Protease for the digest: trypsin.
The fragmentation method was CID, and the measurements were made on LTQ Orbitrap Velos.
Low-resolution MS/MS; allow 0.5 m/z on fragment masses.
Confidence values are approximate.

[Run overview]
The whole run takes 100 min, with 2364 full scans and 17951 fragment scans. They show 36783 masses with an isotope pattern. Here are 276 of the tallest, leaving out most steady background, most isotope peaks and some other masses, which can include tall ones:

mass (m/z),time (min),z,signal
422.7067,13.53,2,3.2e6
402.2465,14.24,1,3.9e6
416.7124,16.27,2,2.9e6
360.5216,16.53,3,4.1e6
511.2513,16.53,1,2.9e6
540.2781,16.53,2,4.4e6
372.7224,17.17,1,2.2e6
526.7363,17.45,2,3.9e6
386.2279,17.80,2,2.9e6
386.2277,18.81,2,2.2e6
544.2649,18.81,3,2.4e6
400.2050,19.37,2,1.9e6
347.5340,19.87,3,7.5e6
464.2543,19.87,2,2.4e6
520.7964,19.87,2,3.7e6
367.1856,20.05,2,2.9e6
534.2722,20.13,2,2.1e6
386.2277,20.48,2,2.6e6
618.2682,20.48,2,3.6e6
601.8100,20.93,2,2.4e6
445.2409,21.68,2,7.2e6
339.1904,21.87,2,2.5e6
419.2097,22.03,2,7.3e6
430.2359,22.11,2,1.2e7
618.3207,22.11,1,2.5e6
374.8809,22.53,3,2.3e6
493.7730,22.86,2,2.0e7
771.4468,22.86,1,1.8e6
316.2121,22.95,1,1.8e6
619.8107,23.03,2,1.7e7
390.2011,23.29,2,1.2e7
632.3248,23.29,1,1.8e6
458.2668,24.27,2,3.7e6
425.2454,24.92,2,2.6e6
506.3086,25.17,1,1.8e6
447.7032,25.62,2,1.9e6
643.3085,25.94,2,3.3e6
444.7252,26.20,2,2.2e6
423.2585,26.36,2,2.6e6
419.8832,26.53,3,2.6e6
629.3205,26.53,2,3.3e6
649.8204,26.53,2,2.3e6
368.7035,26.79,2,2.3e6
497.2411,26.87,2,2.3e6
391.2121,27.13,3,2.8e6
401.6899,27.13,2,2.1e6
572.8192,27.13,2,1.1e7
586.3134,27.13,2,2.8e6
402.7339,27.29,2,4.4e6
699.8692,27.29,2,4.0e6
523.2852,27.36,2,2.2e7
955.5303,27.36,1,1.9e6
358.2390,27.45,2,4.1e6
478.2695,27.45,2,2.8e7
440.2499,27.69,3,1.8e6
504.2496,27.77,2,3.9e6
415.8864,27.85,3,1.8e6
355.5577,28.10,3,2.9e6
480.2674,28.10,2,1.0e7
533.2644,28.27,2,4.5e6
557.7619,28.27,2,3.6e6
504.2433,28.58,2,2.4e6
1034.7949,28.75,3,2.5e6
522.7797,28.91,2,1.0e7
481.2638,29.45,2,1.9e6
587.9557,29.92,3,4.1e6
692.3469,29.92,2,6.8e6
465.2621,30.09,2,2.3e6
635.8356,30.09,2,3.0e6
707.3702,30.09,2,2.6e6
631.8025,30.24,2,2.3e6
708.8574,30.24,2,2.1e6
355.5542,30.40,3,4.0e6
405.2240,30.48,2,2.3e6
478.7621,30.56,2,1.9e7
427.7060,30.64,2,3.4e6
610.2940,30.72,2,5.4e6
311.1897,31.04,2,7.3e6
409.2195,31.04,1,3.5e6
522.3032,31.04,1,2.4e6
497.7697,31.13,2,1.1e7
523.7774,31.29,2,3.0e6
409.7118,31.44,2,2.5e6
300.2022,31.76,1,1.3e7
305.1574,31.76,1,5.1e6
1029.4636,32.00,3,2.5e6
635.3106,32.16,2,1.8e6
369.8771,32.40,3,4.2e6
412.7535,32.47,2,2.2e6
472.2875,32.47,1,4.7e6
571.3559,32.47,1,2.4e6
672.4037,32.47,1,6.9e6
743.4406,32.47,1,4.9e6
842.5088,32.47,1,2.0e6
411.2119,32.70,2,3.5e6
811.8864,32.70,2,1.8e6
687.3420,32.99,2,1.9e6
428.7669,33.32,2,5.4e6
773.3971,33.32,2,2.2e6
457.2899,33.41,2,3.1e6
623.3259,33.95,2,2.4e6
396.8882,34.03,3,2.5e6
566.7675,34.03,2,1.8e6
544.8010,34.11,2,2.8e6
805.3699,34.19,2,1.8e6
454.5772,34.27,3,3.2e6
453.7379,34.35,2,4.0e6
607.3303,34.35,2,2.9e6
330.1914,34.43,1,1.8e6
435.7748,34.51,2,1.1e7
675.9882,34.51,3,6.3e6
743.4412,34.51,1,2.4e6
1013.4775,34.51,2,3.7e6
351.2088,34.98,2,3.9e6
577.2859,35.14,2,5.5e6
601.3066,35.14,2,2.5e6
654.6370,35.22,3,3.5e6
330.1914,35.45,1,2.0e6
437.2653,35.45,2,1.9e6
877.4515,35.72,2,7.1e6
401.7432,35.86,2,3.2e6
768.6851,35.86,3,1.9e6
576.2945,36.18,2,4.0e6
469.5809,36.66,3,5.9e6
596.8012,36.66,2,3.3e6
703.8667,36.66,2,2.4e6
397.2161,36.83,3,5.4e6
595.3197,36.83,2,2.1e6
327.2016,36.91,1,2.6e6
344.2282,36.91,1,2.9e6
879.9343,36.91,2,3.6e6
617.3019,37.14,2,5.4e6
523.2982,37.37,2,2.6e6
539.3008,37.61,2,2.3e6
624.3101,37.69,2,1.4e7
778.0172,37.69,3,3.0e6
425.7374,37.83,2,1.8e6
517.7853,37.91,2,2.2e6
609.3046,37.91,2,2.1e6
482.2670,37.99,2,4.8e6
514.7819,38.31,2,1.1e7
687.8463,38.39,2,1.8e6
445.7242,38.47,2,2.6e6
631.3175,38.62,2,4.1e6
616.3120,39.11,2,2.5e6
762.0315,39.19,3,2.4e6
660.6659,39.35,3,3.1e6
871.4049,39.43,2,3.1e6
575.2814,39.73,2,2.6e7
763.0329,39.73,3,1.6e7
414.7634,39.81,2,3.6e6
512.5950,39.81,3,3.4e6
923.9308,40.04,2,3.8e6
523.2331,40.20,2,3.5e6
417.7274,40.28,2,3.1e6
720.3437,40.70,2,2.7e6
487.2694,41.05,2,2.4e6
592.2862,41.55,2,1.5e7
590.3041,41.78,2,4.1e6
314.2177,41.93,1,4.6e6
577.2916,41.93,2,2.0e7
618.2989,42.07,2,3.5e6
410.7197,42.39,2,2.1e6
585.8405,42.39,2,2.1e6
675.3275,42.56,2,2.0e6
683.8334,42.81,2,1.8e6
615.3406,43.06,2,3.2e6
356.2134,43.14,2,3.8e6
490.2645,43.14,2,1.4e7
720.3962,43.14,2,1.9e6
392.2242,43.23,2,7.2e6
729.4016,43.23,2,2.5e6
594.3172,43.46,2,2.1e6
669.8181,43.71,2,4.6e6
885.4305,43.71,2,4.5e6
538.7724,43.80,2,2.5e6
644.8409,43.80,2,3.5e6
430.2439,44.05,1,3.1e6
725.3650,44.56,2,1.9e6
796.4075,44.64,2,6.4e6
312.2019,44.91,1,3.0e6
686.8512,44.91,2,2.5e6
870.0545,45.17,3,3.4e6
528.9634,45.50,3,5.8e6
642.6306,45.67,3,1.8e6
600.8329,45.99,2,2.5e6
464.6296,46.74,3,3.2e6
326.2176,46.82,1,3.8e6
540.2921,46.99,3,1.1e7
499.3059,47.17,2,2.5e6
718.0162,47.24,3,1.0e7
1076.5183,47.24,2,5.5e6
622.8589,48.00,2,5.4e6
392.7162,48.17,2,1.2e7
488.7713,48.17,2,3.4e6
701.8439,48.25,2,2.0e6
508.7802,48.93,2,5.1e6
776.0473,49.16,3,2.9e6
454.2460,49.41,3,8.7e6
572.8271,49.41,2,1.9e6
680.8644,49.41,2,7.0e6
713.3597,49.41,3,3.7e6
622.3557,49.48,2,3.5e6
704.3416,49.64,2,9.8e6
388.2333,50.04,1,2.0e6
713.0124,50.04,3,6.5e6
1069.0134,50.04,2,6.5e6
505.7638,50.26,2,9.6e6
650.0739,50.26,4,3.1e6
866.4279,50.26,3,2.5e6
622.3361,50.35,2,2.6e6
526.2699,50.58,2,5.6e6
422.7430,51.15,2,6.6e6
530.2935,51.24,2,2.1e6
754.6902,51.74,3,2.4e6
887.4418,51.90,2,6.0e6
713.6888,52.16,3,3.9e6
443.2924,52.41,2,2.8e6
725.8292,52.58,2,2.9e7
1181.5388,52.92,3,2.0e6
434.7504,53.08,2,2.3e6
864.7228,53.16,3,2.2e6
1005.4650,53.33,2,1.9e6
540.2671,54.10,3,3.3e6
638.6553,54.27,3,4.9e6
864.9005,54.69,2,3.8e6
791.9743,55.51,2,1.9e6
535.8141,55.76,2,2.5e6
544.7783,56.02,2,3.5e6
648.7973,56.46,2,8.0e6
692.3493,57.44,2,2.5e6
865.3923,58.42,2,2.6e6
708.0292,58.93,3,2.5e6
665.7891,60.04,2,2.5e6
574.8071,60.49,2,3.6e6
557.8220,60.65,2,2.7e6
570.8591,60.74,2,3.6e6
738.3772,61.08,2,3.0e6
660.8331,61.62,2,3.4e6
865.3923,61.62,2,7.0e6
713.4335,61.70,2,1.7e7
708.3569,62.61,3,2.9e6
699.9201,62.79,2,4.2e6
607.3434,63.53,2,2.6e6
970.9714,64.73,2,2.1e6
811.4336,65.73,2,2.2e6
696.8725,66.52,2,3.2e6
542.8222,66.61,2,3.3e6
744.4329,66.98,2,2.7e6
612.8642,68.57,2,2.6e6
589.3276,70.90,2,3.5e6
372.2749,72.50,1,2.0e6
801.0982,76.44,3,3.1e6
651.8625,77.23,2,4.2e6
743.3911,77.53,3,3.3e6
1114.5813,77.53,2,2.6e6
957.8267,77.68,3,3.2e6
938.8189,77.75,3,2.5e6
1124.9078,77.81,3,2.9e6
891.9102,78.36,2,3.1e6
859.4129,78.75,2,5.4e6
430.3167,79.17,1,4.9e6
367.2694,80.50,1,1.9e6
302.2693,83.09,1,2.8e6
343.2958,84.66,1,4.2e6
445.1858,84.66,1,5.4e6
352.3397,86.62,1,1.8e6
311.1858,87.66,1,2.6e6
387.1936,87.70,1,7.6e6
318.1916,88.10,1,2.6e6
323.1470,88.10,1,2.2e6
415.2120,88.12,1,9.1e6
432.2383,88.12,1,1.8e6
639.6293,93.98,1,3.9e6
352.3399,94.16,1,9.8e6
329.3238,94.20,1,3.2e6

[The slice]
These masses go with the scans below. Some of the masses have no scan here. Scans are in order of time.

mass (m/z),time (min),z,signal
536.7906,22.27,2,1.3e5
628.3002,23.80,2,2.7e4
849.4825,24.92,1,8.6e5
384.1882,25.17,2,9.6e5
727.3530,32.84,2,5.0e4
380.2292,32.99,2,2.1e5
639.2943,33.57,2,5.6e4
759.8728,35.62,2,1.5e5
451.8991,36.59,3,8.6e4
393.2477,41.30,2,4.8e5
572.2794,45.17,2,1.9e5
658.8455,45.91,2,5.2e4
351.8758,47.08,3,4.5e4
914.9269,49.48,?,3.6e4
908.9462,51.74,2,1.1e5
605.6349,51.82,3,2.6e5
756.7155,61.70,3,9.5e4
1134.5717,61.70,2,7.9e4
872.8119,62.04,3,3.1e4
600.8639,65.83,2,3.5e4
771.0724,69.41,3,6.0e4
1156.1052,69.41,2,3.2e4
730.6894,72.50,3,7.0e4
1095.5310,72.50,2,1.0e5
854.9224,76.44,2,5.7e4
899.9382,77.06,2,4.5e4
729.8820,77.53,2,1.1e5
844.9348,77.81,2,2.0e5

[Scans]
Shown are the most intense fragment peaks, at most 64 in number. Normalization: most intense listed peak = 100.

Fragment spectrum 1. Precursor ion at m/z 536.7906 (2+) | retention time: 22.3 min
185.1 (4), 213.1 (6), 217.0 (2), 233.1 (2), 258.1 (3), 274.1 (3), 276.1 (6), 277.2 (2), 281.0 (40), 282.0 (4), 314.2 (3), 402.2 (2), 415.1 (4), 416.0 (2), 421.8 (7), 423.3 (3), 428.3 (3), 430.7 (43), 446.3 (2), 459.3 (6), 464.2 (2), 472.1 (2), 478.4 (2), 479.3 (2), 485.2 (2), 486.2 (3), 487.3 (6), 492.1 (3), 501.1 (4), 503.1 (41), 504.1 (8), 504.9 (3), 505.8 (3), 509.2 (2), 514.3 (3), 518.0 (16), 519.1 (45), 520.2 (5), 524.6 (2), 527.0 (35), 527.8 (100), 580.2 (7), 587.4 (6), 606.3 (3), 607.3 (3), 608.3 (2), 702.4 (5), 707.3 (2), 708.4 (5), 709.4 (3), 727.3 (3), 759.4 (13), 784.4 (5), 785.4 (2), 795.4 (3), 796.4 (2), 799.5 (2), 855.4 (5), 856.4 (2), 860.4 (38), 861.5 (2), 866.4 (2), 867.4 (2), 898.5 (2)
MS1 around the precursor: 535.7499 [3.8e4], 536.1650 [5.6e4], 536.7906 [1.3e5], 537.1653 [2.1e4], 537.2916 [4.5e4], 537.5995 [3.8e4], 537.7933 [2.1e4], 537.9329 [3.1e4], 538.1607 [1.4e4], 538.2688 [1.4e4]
What each peak is: 185.1 a2; 274.1 y2; 314.2 b3; 402.2 y3; 430.7 y8^2; 459.3 y4; 486.2 b5; 527.8 parent-18^2; 587.4 y5; 702.4 y6; 759.4 y7; 860.4 y8; 861.5 y8 M+1; 898.5 b9
Top hit: VLTGDQGQVR (very strong)

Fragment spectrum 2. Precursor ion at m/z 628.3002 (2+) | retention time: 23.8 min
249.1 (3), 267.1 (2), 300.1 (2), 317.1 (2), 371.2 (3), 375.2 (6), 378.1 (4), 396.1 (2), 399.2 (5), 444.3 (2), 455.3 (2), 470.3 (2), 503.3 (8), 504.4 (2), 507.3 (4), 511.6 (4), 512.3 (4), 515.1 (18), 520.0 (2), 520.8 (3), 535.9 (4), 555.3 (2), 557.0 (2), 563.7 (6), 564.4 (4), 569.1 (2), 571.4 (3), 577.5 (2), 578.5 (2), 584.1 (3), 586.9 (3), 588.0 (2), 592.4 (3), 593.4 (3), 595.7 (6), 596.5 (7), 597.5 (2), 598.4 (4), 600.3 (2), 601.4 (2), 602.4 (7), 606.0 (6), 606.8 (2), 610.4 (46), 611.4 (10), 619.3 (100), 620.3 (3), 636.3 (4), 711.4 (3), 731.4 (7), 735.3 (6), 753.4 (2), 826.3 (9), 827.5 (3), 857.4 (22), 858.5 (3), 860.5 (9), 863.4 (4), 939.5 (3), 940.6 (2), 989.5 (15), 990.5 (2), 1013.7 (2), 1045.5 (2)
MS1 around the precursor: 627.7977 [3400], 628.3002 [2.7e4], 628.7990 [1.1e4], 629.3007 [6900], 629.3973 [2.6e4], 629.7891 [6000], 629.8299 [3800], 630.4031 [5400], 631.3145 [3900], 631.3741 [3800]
What each peak is: 249.1 b2-18; 267.1 b2; 375.2 y3; 378.1 b3-18; 396.1 b3; 503.3 y4; 504.4 y4 M+1; 507.3 b4-18; 602.4 y5; 619.3 parent-18^2; 636.3 b5-18; 731.4 y6; 735.3 b6-18; 860.5 y7; 863.4 b7-18; 989.5 y8; 990.5 y8 M+1
Top hit: EHEEEVQSLR (very strong)

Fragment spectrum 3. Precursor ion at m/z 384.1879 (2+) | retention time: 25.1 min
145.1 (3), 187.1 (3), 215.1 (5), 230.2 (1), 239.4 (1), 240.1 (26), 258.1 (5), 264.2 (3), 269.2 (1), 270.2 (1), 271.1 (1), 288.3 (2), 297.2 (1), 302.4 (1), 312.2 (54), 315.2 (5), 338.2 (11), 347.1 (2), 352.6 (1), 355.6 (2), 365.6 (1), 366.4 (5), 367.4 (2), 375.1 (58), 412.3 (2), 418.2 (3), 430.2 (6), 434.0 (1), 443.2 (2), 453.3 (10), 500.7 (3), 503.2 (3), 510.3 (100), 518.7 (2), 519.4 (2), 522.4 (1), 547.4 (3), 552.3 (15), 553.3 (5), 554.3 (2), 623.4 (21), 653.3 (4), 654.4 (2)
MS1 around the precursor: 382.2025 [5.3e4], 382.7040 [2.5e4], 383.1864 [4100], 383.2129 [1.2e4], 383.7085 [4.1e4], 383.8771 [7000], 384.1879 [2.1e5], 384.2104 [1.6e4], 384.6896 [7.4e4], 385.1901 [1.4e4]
What each peak is: 240.1 b3-18; 258.1 b3; 315.2 b4; 338.2 y2; 375.1 parent-18^2; 412.3 b5-18; 430.2 b5; 453.3 y3; 510.3 y4
Top hit: LSGGDYR (moderate)

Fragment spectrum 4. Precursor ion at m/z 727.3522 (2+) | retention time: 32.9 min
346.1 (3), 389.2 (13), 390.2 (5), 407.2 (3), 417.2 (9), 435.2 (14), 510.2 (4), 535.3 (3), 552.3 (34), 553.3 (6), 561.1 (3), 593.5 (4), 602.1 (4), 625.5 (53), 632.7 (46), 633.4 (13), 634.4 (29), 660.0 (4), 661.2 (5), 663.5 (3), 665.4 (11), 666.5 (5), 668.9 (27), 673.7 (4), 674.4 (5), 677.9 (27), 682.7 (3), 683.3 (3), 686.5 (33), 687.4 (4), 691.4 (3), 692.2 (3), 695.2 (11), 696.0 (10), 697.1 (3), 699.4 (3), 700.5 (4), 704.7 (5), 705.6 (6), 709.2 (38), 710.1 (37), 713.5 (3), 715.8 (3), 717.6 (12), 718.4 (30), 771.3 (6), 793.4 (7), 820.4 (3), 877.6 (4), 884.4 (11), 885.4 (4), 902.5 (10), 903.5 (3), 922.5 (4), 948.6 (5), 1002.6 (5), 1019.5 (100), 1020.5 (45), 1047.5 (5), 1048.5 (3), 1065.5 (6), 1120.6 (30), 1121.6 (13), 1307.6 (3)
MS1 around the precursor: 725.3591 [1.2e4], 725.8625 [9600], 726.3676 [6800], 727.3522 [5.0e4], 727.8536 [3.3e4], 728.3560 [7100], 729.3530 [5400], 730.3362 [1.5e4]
What each peak is: 389.2 y4; 390.2 y4 M+1; 407.2 a4; 417.2 b4-18; 435.2 b4; 535.3 y5-17; 552.3 y5; 553.3 y5 M+1; 625.5 y11-18^2; 633.4 a6; 634.4 y11^2; 661.2 b6; 665.4 y6; 666.5 y6 M+1; 668.9 y12-18^2; 677.9 y12^2; 718.4 parent-18^2; 771.3 b7-18; 793.4 y7; 884.4 b8-18; 902.5 b8; 903.5 b8 M+1; 922.5 y8; 1002.6 y9-17; 1019.5 y9; 1020.5 y9 M+1; 1047.5 b9-18; 1065.5 b9; 1120.6 y10; 1121.6 y10 M+1; 1307.6 b12
Top hit: VSM[Oxidation]TPEQIYGNAK (very strong)

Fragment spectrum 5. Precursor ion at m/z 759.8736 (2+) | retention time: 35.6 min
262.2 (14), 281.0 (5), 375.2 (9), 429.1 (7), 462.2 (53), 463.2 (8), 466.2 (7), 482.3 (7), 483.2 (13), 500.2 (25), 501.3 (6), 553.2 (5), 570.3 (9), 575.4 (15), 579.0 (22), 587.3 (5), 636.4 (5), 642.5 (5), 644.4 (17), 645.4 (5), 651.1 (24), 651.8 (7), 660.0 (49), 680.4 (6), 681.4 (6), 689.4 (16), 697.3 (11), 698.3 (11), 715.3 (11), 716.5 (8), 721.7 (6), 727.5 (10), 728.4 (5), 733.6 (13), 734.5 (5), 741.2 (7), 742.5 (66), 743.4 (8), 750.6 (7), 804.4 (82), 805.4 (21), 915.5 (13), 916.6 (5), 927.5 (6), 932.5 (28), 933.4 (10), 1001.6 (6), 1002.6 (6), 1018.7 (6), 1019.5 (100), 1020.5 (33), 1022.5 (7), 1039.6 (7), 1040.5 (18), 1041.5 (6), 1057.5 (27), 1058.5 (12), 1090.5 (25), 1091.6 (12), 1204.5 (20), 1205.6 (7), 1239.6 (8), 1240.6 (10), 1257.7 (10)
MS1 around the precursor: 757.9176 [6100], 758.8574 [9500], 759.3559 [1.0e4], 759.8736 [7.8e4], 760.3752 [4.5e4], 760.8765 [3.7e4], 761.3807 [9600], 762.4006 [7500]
What each peak is: 429.1 b4; 482.3 b5-18; 483.2 b5-17; 500.2 b5; 501.3 b5 M+1; 570.3 b6-17; 575.4 y5; 587.3 b6; 660.0 y12^2; 689.4 y6; 697.3 b7-18; 698.3 b7-17; 715.3 b7; 804.4 y7; 805.4 y7 M+1; 915.5 y8-17; 916.6 y8-17 M+1; 927.5 b9-17; 932.5 y8; 933.4 y8 M+1; 1001.6 y9-18; 1019.5 y9; 1020.5 y9 M+1; 1090.5 y10; 1091.6 y10 M+1; 1204.5 y11; 1205.6 y11 M+1
Top hit: SLNNASQN[Deamidated]NVSIEK (strong); alternatively SLNNASQNN[Deamidated]VSIEK (very weak)
Positional isomers that this scan does not fully resolve.

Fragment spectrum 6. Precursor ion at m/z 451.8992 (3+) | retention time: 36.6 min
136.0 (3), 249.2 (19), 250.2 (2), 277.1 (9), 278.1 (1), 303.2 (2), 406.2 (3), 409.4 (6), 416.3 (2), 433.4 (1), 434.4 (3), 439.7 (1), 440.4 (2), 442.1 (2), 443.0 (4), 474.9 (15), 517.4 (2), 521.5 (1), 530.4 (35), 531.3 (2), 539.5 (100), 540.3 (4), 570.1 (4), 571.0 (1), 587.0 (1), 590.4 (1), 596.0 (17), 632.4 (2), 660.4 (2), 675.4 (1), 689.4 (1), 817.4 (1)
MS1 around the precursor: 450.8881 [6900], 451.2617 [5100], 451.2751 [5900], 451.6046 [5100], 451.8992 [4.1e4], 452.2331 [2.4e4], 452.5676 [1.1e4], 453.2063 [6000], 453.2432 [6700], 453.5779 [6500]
What each peak is: 249.2 a2; 277.1 b2; 406.2 b3; 409.4 y7^2; 416.3 y3; 474.9 y8^2; 530.4 y9-18^2; 539.5 y9^2; 596.0 y10^2; 817.4 y7
Top hit: YLEMGKDTLQR (very strong)

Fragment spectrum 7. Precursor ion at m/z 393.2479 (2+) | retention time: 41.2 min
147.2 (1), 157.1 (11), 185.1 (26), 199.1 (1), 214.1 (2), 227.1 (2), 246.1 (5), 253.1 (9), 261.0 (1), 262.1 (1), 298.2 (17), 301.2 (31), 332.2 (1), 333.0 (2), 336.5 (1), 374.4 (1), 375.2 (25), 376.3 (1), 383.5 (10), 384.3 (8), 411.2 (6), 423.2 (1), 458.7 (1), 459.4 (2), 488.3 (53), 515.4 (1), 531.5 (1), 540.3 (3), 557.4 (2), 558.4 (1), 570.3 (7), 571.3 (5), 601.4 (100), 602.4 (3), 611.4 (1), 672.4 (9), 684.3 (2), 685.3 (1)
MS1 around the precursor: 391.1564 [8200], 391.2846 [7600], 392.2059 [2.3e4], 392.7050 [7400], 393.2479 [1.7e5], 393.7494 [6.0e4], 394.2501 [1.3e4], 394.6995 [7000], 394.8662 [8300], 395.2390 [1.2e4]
What each peak is: 157.1 a2 or y1-18; 185.1 b2; 246.1 y2; 298.2 b3; 301.2 y5^2; 375.2 y3; 376.3 y3 M+1; 411.2 b4; 488.3 y4; 540.3 b5; 601.4 y5; 602.4 y5 M+1; 611.4 b6; 672.4 y6
Top hit: LAILEAR (strong)

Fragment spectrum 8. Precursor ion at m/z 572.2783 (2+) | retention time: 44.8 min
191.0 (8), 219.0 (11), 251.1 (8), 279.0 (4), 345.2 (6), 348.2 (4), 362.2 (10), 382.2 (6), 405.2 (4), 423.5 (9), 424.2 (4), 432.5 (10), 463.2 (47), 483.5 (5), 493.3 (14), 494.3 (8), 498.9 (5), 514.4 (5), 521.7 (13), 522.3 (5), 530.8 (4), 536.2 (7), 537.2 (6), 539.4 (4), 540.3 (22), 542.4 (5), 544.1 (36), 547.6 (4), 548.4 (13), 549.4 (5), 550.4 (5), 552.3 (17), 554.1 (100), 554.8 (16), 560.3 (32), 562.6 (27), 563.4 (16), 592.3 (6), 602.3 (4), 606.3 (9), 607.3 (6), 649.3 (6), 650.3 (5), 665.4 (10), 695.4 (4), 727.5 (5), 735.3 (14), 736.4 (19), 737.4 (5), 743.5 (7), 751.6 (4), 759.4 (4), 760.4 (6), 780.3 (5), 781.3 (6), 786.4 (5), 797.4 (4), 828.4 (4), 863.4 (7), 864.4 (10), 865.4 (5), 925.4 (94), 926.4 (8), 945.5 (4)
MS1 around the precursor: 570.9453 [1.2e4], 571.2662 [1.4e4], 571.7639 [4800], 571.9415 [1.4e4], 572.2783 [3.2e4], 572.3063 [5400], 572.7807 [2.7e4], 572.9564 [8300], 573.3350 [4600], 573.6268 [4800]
What each peak is: none made
Top hit: unassigned

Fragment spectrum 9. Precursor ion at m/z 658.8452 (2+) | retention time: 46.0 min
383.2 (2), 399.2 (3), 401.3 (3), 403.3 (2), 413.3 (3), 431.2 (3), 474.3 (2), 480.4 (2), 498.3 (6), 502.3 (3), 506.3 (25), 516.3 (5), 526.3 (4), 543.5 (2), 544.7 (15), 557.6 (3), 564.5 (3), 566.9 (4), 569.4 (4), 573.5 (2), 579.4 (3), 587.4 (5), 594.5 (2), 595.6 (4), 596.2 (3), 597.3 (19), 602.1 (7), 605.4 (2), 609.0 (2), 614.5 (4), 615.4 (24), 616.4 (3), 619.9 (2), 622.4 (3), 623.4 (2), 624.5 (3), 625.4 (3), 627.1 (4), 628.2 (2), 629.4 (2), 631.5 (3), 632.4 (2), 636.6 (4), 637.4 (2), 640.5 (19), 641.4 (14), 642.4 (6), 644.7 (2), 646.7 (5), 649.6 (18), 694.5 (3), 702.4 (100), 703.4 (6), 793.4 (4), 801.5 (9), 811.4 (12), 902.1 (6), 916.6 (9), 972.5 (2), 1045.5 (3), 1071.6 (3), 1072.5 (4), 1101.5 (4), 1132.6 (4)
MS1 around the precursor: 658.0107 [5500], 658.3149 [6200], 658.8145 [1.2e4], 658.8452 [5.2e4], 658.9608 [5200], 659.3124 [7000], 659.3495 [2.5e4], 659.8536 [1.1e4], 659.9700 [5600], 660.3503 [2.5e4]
What each peak is: 383.2 b4-18; 498.3 b5-18; 506.3 y4; 516.3 b5; 597.3 b6-18; 605.4 y5; 615.4 b6; 616.4 b6 M+1; 649.6 parent-18^2; 702.4 y6; 703.4 y6 M+1; 793.4 b8-18; 801.5 y7; 811.4 b8; 916.6 y8; 1045.5 y9; 1071.6 b10; 1132.6 y10
Top hit: LASEDVPVPYAR (very strong)

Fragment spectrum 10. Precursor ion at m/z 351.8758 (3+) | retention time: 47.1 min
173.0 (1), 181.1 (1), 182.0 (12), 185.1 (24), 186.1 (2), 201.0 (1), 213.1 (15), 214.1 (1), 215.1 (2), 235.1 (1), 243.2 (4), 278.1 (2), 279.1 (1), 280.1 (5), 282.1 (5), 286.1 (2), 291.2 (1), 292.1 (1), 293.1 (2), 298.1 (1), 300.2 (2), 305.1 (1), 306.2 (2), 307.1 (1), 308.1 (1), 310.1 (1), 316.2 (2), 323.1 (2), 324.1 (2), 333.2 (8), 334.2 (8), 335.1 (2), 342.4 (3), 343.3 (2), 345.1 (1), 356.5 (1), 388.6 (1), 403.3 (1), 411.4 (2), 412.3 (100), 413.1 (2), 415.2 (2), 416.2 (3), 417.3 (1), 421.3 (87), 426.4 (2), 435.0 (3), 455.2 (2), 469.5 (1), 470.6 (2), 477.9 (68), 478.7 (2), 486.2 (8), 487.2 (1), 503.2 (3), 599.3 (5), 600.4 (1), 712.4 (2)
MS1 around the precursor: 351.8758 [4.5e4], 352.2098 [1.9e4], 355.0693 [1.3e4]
What each peak is: 185.1 a2; 213.1 b2; 300.2 y5^2; 412.3 y7-18^2; 421.3 y7^2; 486.2 y4; 487.2 y4 M+1; 599.3 y5; 600.4 y5 M+1
Top hit: LVELLHAMK (very strong)

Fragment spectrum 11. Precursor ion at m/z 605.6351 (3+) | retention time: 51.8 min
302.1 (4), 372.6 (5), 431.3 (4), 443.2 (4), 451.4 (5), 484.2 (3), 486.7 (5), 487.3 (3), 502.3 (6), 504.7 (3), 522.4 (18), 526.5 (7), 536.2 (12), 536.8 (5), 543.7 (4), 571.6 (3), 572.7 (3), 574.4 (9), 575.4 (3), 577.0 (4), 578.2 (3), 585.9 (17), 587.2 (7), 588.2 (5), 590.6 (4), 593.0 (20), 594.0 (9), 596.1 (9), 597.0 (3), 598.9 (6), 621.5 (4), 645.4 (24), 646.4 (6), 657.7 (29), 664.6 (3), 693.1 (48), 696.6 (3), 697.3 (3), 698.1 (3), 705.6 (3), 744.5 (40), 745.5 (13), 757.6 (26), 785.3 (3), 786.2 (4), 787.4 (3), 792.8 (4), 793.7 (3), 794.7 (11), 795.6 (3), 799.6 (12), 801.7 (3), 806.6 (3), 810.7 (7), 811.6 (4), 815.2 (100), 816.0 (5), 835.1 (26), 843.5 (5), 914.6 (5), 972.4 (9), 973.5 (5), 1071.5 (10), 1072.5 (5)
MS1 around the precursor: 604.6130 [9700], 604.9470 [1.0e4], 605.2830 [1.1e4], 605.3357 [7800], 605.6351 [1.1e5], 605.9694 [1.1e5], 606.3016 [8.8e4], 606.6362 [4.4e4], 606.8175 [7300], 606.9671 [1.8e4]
What each peak is: 302.1 b3; 431.3 b4; 451.4 b8^2; 484.2 b5-18; 502.3 b5; 526.5 y10^2; 536.2 b10^2; 574.4 y5; 575.4 y5 M+1; 585.9 b11^2; 645.4 y6; 646.4 y6 M+1; 657.7 y12^2; 693.1 y13^2; 744.5 y7; 745.5 y7 M+1; 757.6 y14^2; 799.6 b15^2; 815.2 y15^2; 835.1 b16^2; 843.5 y8; 914.6 y9; 972.4 b9; 973.5 b9 M+1; 1071.5 b10; 1072.5 b10 M+1
Top hit: DADEAVYHAVVAEQVAK (very strong)

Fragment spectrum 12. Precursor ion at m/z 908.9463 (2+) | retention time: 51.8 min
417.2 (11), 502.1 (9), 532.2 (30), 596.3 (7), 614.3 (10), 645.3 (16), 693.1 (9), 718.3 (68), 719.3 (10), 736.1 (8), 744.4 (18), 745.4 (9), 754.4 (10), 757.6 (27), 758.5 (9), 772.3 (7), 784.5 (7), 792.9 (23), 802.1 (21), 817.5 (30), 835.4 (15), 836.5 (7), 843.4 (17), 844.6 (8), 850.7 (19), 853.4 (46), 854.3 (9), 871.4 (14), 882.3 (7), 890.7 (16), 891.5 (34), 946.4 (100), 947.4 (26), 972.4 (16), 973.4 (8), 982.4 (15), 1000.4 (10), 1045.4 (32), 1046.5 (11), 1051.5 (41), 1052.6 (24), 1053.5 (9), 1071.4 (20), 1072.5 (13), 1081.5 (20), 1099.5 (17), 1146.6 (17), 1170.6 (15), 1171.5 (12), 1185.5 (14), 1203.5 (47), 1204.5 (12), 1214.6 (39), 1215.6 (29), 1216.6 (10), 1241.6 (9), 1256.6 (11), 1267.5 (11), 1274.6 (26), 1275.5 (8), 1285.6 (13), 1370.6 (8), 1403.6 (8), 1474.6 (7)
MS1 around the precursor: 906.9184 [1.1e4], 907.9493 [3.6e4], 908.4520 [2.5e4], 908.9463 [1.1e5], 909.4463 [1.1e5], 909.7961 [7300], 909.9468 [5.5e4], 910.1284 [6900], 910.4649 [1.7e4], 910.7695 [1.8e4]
What each peak is: 502.1 b5; 645.3 y6; 693.1 y13^2; 744.4 y7; 745.4 y7 M+1; 757.6 y14^2; 843.4 y8; 844.6 y8 M+1; 972.4 b9; 973.4 b9 M+1; 1051.5 y10; 1052.6 y10 M+1; 1071.4 b10; 1072.5 b10 M+1; 1170.6 b11; 1171.5 b11 M+1; 1214.6 y11; 1215.6 y11 M+1; 1241.6 b12; 1370.6 b13
Top hit: DADEAVYHAVVAEQVAK with an M+2 precursor (strong)

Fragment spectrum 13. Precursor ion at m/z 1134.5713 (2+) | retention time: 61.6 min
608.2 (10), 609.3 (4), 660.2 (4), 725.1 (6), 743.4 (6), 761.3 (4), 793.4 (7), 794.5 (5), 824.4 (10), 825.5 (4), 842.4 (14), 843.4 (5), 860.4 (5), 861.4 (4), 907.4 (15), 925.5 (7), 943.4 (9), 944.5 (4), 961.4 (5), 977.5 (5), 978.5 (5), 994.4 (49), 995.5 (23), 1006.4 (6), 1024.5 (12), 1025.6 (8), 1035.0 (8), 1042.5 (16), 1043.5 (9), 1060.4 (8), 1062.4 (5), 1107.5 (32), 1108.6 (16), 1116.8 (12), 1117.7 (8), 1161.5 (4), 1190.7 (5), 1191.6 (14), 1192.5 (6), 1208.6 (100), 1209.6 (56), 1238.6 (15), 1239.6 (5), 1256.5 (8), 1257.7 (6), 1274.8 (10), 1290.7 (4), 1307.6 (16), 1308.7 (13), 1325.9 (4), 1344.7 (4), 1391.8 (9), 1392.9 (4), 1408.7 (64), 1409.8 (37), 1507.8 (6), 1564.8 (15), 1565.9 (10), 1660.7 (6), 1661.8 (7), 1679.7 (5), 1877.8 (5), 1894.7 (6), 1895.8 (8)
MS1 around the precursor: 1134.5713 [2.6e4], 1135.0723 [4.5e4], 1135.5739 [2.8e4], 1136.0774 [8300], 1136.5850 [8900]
What each peak is: 608.2 y5; 609.3 y5 M+1; 743.4 b8-18; 761.3 b8; 793.4 y7; 842.4 b9-18; 843.4 b9-18 M+1; 860.4 b9; 907.4 y8; 943.4 b10-18; 944.5 b10-18 M+1; 961.4 b10; 977.5 y9-17; 994.4 y9; 995.5 y9 M+1; 1042.5 b11-18; 1043.5 b11-18 M+1; 1060.4 b11; 1107.5 y10; 1108.6 y10 M+1; 1161.5 b12; 1190.7 y11-18; 1191.6 y11-17; 1192.5 y11-17 M+1; 1208.6 y11; 1209.6 y11 M+1; 1256.5 b13-18; 1257.7 b13-18 M+1; 1290.7 y12-17; 1307.6 y12; 1308.7 y12 M+1; 1391.8 y13-17; 1392.9 y13-17 M+1; 1408.7 y13; 1409.8 y13 M+1; 1507.8 y14; 1564.8 y15; 1565.9 y15 M+1; 1660.7 b17; 1661.8 y16-18; 1679.7 y16; 1877.8 b19-17
Top hit: TVSEATDGVTVTLSNGQSFNIK (very strong)

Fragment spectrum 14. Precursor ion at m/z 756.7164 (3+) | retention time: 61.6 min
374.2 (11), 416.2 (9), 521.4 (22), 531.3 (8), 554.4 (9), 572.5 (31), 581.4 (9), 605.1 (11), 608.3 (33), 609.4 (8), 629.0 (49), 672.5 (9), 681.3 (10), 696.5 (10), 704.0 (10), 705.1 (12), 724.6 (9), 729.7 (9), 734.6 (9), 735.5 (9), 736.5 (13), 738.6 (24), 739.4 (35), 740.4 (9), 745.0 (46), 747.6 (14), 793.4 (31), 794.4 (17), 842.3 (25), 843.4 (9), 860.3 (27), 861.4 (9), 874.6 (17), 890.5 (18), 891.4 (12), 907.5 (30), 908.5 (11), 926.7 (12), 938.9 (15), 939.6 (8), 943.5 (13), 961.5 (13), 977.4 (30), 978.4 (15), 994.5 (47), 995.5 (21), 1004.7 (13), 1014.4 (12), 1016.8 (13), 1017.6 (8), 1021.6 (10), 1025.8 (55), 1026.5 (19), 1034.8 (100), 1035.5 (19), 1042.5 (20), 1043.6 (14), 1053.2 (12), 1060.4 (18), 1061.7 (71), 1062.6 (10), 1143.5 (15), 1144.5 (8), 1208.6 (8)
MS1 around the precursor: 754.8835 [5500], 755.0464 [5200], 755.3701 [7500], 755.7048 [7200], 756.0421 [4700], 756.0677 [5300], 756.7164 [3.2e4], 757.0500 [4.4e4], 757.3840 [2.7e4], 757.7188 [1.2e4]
Same neutral mass as scan 13, at another charge and at about the same time. Recurring here: that scan's b9, b10, b11, y5, y7, y8, y9 and y11.
What each peak is: 374.2 y3; 554.4 y10^2; 572.5 b12-18^2; 581.4 b12^2; 605.1 y11^2; 608.3 y5; 609.4 y5 M+1; 629.0 b13-18^2; 672.5 b14-18^2; 681.3 b14^2; 705.1 y13^2; 736.5 y6; 793.4 y7; 794.4 y7 M+1; 860.3 b9; 861.4 b9 M+1; 874.6 b18^2; 907.5 y8; 908.5 y8 M+1; 926.7 y18^2; 961.5 b10; 994.5 y9; 995.5 y9 M+1; 1034.8 y20^2; 1042.5 b11-18; 1043.6 b11-18 M+1; 1060.4 b11; 1061.7 b21^2; 1143.5 b12-18; 1144.5 b12-18 M+1; 1208.6 y11
Top hit: TVSEATDGVTVTLSNGQSFNIK (very strong)

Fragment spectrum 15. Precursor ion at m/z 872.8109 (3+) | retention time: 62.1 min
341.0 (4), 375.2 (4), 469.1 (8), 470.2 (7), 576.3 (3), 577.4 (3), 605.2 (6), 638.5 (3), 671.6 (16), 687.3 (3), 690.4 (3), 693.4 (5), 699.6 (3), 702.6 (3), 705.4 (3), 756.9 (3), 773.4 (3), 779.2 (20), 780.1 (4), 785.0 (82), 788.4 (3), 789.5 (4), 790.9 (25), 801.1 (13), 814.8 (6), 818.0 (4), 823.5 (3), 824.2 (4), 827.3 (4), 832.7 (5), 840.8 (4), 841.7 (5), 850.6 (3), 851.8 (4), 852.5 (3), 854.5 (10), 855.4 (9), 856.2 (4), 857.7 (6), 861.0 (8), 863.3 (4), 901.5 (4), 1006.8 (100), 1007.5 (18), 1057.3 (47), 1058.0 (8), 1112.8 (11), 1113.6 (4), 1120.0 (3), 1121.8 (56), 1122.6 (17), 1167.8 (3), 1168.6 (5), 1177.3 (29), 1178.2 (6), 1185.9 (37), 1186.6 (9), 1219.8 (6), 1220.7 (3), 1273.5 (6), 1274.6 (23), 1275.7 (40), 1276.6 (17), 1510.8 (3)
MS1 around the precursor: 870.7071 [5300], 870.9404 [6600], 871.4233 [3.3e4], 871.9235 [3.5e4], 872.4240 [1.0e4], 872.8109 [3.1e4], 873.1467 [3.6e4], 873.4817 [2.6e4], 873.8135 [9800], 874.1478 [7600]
What each peak is: 375.2 b3; 605.2 b5; 638.5 b12^2; 671.6 y12^2 or y19^3; 785.0 y22-18^3; 790.9 y22^3; 801.1 y15^2; 1006.8 y19^2; 1057.3 y20^2; 1112.8 y21-18^2; 1121.8 y21^2; 1177.3 b22-18^2 or y22-17^2; 1185.9 y22^2; 1186.6 b22^2; 1275.7 b12; 1276.6 b12 M+1
Top hit: FVQETPNSITASLDKQNLILTGVK (strong)

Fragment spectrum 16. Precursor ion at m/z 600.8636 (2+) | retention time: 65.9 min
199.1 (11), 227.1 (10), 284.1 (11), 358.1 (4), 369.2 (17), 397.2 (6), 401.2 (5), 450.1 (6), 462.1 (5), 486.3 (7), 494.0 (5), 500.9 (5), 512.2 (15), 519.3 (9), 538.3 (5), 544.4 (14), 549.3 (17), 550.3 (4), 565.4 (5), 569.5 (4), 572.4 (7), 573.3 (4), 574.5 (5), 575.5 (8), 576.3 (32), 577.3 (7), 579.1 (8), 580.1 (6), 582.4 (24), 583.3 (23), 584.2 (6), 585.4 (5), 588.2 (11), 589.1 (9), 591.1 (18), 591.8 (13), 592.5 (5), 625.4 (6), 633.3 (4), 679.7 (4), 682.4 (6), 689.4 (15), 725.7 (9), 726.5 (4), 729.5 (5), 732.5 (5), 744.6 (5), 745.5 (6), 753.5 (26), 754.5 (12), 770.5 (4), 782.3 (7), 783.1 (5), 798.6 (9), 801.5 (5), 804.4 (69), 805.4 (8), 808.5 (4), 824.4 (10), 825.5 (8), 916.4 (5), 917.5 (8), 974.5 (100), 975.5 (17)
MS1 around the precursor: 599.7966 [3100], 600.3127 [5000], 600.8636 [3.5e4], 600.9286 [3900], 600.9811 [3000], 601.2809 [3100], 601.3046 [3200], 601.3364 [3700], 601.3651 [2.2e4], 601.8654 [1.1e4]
What each peak is: 199.1 a2; 227.1 b2; 284.1 b3; 369.2 a4; 397.2 b4; 462.1 y4; 512.2 b5; 519.3 y5; 544.4 y11^2; 576.3 y6; 577.3 y6 M+1; 591.8 parent-18^2; 625.4 b6; 682.4 b7; 689.4 y7; 804.4 y8; 805.4 y8 M+1; 917.5 y9; 974.5 y10; 975.5 y10 M+1
Top hit: LLGIDLGGTTIK (very strong)

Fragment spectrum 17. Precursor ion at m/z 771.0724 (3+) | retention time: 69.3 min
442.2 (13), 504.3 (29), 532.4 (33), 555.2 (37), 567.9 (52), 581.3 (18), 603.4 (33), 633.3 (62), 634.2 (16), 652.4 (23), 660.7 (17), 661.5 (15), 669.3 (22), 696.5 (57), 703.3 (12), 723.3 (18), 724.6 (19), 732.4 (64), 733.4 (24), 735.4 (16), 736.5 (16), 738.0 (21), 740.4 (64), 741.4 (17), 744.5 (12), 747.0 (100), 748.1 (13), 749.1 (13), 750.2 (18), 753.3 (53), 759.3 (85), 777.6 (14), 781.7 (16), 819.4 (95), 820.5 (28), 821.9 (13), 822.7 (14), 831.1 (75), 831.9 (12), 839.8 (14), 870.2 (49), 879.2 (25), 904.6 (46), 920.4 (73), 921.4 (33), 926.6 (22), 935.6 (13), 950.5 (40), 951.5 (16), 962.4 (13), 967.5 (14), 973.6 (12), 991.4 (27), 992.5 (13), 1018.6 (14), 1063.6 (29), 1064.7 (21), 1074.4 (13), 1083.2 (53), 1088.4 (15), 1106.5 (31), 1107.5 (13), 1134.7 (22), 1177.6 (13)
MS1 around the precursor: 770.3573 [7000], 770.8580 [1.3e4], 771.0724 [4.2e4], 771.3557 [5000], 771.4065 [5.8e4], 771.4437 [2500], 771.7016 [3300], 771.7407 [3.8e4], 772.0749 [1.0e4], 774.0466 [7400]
What each peak is: 442.2 b4; 504.3 y4; 555.2 b5; 567.9 b11^2; 603.4 b12^2; 633.3 y5; 634.2 y5 M+1; 669.3 b6; 696.5 b14^2; 723.3 b7-17; 732.4 y6; 733.4 y6 M+1; 738.0 y14^2 or b15-18^2; 740.4 b7; 741.4 b7 M+1; 747.0 b15^2; 819.4 y7; 821.9 y16^2; 831.1 b17-18^2; 879.2 y17^2; 904.6 b18^2; 920.4 y8; 921.4 y8 M+1; 935.6 y18^2; 950.5 b9; 951.5 b9 M+1; 1018.6 b20^2; 1063.6 b10; 1064.7 b10 M+1; 1083.2 b21^2; 1106.5 y10; 1107.5 y10 M+1; 1134.7 b11; 1177.6 y11
Top hit: LAEQINAPIIAADATSVEDLEK (very strong)

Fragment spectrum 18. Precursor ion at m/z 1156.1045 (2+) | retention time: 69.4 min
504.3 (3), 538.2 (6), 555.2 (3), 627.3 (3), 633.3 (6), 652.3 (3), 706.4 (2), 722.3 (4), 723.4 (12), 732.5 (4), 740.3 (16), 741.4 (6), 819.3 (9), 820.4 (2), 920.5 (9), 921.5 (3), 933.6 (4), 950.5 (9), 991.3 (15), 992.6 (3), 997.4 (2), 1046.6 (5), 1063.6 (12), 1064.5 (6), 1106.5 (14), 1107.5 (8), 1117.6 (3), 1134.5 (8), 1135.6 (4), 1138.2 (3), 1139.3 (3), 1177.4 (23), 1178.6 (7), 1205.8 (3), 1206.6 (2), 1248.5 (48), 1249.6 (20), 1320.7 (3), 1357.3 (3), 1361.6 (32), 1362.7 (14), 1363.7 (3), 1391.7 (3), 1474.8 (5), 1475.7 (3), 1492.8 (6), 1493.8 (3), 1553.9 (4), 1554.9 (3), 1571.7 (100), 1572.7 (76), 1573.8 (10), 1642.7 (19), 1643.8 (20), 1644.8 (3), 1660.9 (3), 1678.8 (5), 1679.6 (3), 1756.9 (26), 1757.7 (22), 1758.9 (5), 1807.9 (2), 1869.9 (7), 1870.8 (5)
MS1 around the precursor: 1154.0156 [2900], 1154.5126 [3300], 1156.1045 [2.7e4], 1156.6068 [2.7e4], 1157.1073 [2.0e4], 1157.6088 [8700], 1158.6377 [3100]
Same neutral mass as scan 17, at another charge and at about the same time. The peaks in common include that scan's b10, b11, y4, y5, y6, y8, y10 and y11.
What each peak is: 504.3 y4; 538.2 b5-17; 555.2 b5; 633.3 y5; 652.3 b6-17; 722.3 b7-18; 723.4 b7-17; 732.5 y6; 740.3 b7; 741.4 b7 M+1; 819.3 y7 or b8-18; 920.5 y8; 921.5 y8 M+1; 933.6 b9-17; 950.5 b9; 991.3 y9; 1046.6 b10-17; 1063.6 b10; 1064.5 b10 M+1; 1106.5 y10; 1107.5 y10 M+1; 1117.6 b11-17; 1134.5 b11; 1135.6 b11 M+1; 1177.4 y11; 1178.6 y11 M+1; 1248.5 y12; 1249.6 y12 M+1; 1320.7 b13; 1361.6 y13; 1362.7 y13 M+1; 1391.7 b14; 1492.8 b15; 1493.8 b15 M+1; 1553.9 y15-18; 1554.9 y15-18 M+1; 1571.7 y15; 1572.7 y15 M+1; 1642.7 y16; 1643.8 y16 M+1; 1660.9 b17-18; 1678.8 b17; 1756.9 y17; 1757.7 y17 M+1; 1807.9 b18; 1869.9 y18; 1870.8 y18 M+1
Top hit: LAEQINAPIIAADATSVEDLEK (very strong)

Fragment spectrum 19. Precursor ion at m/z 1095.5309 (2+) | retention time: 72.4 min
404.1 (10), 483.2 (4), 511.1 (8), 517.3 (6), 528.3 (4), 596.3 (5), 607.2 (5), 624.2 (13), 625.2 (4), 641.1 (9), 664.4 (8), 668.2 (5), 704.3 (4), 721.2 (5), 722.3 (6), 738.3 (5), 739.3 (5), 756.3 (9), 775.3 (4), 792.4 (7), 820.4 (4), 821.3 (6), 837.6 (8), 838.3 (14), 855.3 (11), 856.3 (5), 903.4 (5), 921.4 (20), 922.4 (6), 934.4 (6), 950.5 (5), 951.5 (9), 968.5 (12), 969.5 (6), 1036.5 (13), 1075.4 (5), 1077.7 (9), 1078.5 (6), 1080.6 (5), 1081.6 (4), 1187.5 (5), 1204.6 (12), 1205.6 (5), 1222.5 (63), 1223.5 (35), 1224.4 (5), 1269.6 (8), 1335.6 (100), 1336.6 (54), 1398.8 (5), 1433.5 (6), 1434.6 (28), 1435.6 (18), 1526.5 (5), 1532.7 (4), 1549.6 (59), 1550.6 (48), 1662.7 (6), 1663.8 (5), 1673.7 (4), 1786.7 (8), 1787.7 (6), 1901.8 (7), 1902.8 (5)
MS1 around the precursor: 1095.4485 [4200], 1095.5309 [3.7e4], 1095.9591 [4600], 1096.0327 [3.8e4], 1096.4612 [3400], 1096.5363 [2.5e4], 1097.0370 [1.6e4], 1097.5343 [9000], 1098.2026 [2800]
What each peak is: 404.1 y4; 511.1 b5-17; 517.3 y5; 624.2 b6-17; 625.2 b6-17 M+1; 641.1 b6; 664.4 y6; 668.2 y12^2; 738.3 b7-18; 756.3 b7; 792.4 y7; 838.3 b8-17; 855.3 b8; 856.3 b8 M+1; 903.4 y8-18; 921.4 y8; 922.4 y8 M+1; 950.5 b9-18; 951.5 b9-17; 968.5 b9; 969.5 b9 M+1; 1036.5 y9; 1075.4 y10-18; 1222.5 y11; 1223.5 y11 M+1; 1269.6 b12; 1335.6 y12; 1336.6 y12 M+1; 1434.6 y13; 1435.6 y13 M+1; 1526.5 b14; 1532.7 y14-17; 1549.6 y14; 1550.6 y14 M+1; 1662.7 y15; 1663.8 y15 M+1; 1673.7 b15; 1786.7 b16; 1787.7 b16 M+1; 1901.8 b17; 1902.8 b17 M+1
Top hit: LGENNIDVLEGDEQFIDAAK (very strong)

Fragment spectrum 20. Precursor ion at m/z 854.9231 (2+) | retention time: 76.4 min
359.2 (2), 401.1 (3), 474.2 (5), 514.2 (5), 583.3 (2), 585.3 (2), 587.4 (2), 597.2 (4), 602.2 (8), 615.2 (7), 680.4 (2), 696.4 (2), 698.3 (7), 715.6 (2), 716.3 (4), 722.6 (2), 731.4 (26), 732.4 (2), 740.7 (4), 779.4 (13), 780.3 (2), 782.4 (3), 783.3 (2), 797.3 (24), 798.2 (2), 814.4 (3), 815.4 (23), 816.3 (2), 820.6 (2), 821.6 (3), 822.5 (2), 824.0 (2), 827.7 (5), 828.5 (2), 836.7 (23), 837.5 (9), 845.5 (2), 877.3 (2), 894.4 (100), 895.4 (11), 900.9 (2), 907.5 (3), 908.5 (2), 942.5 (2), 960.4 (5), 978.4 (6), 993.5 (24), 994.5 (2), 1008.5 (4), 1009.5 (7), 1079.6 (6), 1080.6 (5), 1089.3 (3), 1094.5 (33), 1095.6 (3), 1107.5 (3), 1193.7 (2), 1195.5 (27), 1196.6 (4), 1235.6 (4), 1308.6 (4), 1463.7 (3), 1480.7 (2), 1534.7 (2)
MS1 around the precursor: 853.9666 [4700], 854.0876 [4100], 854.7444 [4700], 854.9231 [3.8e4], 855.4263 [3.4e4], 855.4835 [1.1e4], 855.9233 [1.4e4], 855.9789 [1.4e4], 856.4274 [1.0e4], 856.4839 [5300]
What each peak is: 359.2 y3; 401.1 b4; 474.2 y4; 514.2 b5; 585.3 y5-17; 587.4 a6; 597.2 b6-18; 602.2 y5; 615.2 b6; 698.3 b7-18; 716.3 b7; 731.4 y6; 732.4 y6 M+1; 797.3 b8-18 or y14^2; 815.4 b8; 816.3 b8 M+1; 877.3 y7-17; 894.4 y7; 895.4 y7 M+1; 960.4 b9-18; 978.4 b9; 993.5 y8; 994.5 y8 M+1; 1079.6 a10; 1094.5 y9; 1095.6 y9 M+1; 1107.5 b10; 1195.5 y10; 1196.6 y10 M+1; 1235.6 b11; 1308.6 y11; 1480.7 y13; 1534.7 b14
Top hit: DIGDLTTVYEQDLAR (very strong)

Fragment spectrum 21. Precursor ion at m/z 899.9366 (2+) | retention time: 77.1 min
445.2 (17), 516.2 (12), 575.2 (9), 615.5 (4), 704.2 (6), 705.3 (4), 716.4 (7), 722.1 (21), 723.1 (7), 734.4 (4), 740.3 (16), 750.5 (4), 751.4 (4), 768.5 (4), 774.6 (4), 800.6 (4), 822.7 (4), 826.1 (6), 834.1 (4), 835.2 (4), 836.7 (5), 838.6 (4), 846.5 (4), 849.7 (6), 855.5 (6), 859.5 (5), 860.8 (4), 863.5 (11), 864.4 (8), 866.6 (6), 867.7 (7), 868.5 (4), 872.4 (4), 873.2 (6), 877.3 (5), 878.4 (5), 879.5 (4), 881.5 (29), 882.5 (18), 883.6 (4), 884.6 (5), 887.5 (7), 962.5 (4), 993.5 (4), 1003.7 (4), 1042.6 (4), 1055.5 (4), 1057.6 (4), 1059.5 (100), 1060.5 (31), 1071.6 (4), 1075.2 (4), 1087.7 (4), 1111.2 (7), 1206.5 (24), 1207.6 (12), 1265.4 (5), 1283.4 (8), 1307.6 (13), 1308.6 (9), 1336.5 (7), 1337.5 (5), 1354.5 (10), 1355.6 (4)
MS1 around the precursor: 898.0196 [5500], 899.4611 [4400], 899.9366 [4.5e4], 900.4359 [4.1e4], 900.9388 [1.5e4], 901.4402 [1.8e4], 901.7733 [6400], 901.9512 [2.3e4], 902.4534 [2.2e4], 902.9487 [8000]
What each peak is: 445.2 y4; 516.2 y5; 575.2 b6-18; 716.4 y7; 722.1 b7-18; 723.1 b7-18 M+1; 740.3 b7; 863.5 y8; 864.4 y8 M+1; 962.5 y9; 1059.5 y10; 1060.5 y10 M+1; 1206.5 y11; 1207.6 y11 M+1; 1265.4 b12-18; 1283.4 b12; 1307.6 y12; 1308.6 y12 M+1; 1336.5 b13-18; 1337.5 b13-18 M+1; 1354.5 b13; 1355.6 b13 M+1
Top hit: GDGDFTFPVFTVAPSNK (very strong)

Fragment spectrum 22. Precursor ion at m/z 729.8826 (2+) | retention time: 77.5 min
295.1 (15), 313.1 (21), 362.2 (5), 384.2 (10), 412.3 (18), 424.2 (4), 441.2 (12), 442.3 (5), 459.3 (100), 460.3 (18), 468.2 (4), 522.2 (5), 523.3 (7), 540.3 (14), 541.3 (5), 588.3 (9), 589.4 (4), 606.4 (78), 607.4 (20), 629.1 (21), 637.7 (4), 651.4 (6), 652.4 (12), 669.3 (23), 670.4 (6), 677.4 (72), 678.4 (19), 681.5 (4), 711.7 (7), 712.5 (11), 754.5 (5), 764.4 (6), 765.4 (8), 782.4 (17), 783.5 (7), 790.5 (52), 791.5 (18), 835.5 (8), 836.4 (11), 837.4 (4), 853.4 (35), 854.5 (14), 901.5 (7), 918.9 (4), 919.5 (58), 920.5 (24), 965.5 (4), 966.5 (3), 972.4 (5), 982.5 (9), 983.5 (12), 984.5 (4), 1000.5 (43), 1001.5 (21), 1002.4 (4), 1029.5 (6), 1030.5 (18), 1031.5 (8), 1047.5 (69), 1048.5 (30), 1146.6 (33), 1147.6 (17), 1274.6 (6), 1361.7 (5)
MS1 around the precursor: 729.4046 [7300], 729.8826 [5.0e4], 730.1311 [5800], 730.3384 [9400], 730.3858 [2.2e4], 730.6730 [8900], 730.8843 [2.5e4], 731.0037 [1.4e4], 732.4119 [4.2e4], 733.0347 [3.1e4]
What each peak is: none made
Top hit: no confident match

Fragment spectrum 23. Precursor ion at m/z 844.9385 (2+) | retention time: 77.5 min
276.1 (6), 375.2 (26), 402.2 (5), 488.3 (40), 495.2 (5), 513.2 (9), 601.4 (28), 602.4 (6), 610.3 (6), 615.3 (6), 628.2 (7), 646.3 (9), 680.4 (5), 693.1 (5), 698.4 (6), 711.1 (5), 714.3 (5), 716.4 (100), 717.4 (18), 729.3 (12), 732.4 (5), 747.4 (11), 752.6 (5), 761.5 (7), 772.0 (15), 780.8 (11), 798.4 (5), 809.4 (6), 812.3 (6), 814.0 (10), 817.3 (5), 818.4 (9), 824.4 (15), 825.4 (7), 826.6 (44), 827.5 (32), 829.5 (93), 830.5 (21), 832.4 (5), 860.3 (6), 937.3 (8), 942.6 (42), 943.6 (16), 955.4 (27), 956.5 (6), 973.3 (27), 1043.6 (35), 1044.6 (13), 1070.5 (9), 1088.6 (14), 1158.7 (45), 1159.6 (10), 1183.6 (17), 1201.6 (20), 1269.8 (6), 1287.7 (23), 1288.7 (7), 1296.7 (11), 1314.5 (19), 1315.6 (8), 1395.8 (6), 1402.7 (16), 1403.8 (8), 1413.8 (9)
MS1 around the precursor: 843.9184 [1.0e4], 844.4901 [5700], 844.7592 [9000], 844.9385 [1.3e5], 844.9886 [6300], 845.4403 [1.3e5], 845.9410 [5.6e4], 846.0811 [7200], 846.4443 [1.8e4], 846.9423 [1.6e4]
What each peak is: 276.1 y2; 375.2 y3; 402.2 b5; 488.3 y4; 513.2 b6-18; 601.4 y5; 602.4 y5 M+1; 628.2 b7-18; 646.3 b7; 698.4 y6-18; 716.4 y6; 717.4 y6 M+1; 729.3 b8-18; 752.6 y13^2; 772.0 y14-18^2; 780.8 y14^2; 829.5 y7; 830.5 y7 M+1; 832.4 a9; 860.3 b9; 942.6 y8; 943.6 y8 M+1; 955.4 b10-18; 956.5 b10-18 M+1; 973.3 b10; 1043.6 y9; 1044.6 y9 M+1; 1088.6 b11; 1158.7 y10; 1159.6 y10 M+1; 1183.6 b12-18; 1201.6 b12; 1269.8 y11-18; 1287.7 y11; 1288.7 y11 M+1; 1314.5 b13; 1315.6 b13 M+1; 1395.8 b14-18; 1402.7 y12; 1403.8 y12 M+1; 1413.8 b14
Top hit: GAGTDEDTLIDIIVTR (very strong)

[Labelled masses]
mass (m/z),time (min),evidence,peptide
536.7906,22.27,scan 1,VLTGDQGQVR
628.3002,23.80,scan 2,EHEEEVQSLR
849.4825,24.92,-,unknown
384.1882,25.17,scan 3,LSGGDYR (uncertain)
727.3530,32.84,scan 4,VSM[Oxidation]TPEQIYGNAK
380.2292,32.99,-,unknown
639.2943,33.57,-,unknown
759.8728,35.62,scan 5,SLNNASQN[Deamidated]NVSIEK (site uncertain)
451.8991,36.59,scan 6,YLEMGKDTLQR
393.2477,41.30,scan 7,LAILEAR
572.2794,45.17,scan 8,unknown
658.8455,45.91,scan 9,LASEDVPVPYAR
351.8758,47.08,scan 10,LVELLHAMK
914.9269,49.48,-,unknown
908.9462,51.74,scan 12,DADEAVYHAVVAEQVAK with an M+2 precursor
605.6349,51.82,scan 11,DADEAVYHAVVAEQVAK
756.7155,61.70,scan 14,TVSEATDGVTVTLSNGQSFNIK
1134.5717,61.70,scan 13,TVSEATDGVTVTLSNGQSFNIK
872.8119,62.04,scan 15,FVQETPNSITASLDKQNLILTGVK
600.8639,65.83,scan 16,LLGIDLGGTTIK
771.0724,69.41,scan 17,LAEQINAPIIAADATSVEDLEK
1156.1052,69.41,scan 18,LAEQINAPIIAADATSVEDLEK
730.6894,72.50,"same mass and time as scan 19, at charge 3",LGENNIDVLEGDEQFIDAAK
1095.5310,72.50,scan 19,LGENNIDVLEGDEQFIDAAK
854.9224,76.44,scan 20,DIGDLTTVYEQDLAR
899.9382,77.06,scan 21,GDGDFTFPVFTVAPSNK
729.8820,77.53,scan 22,unknown
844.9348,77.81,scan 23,GAGTDEDTLIDIIVTR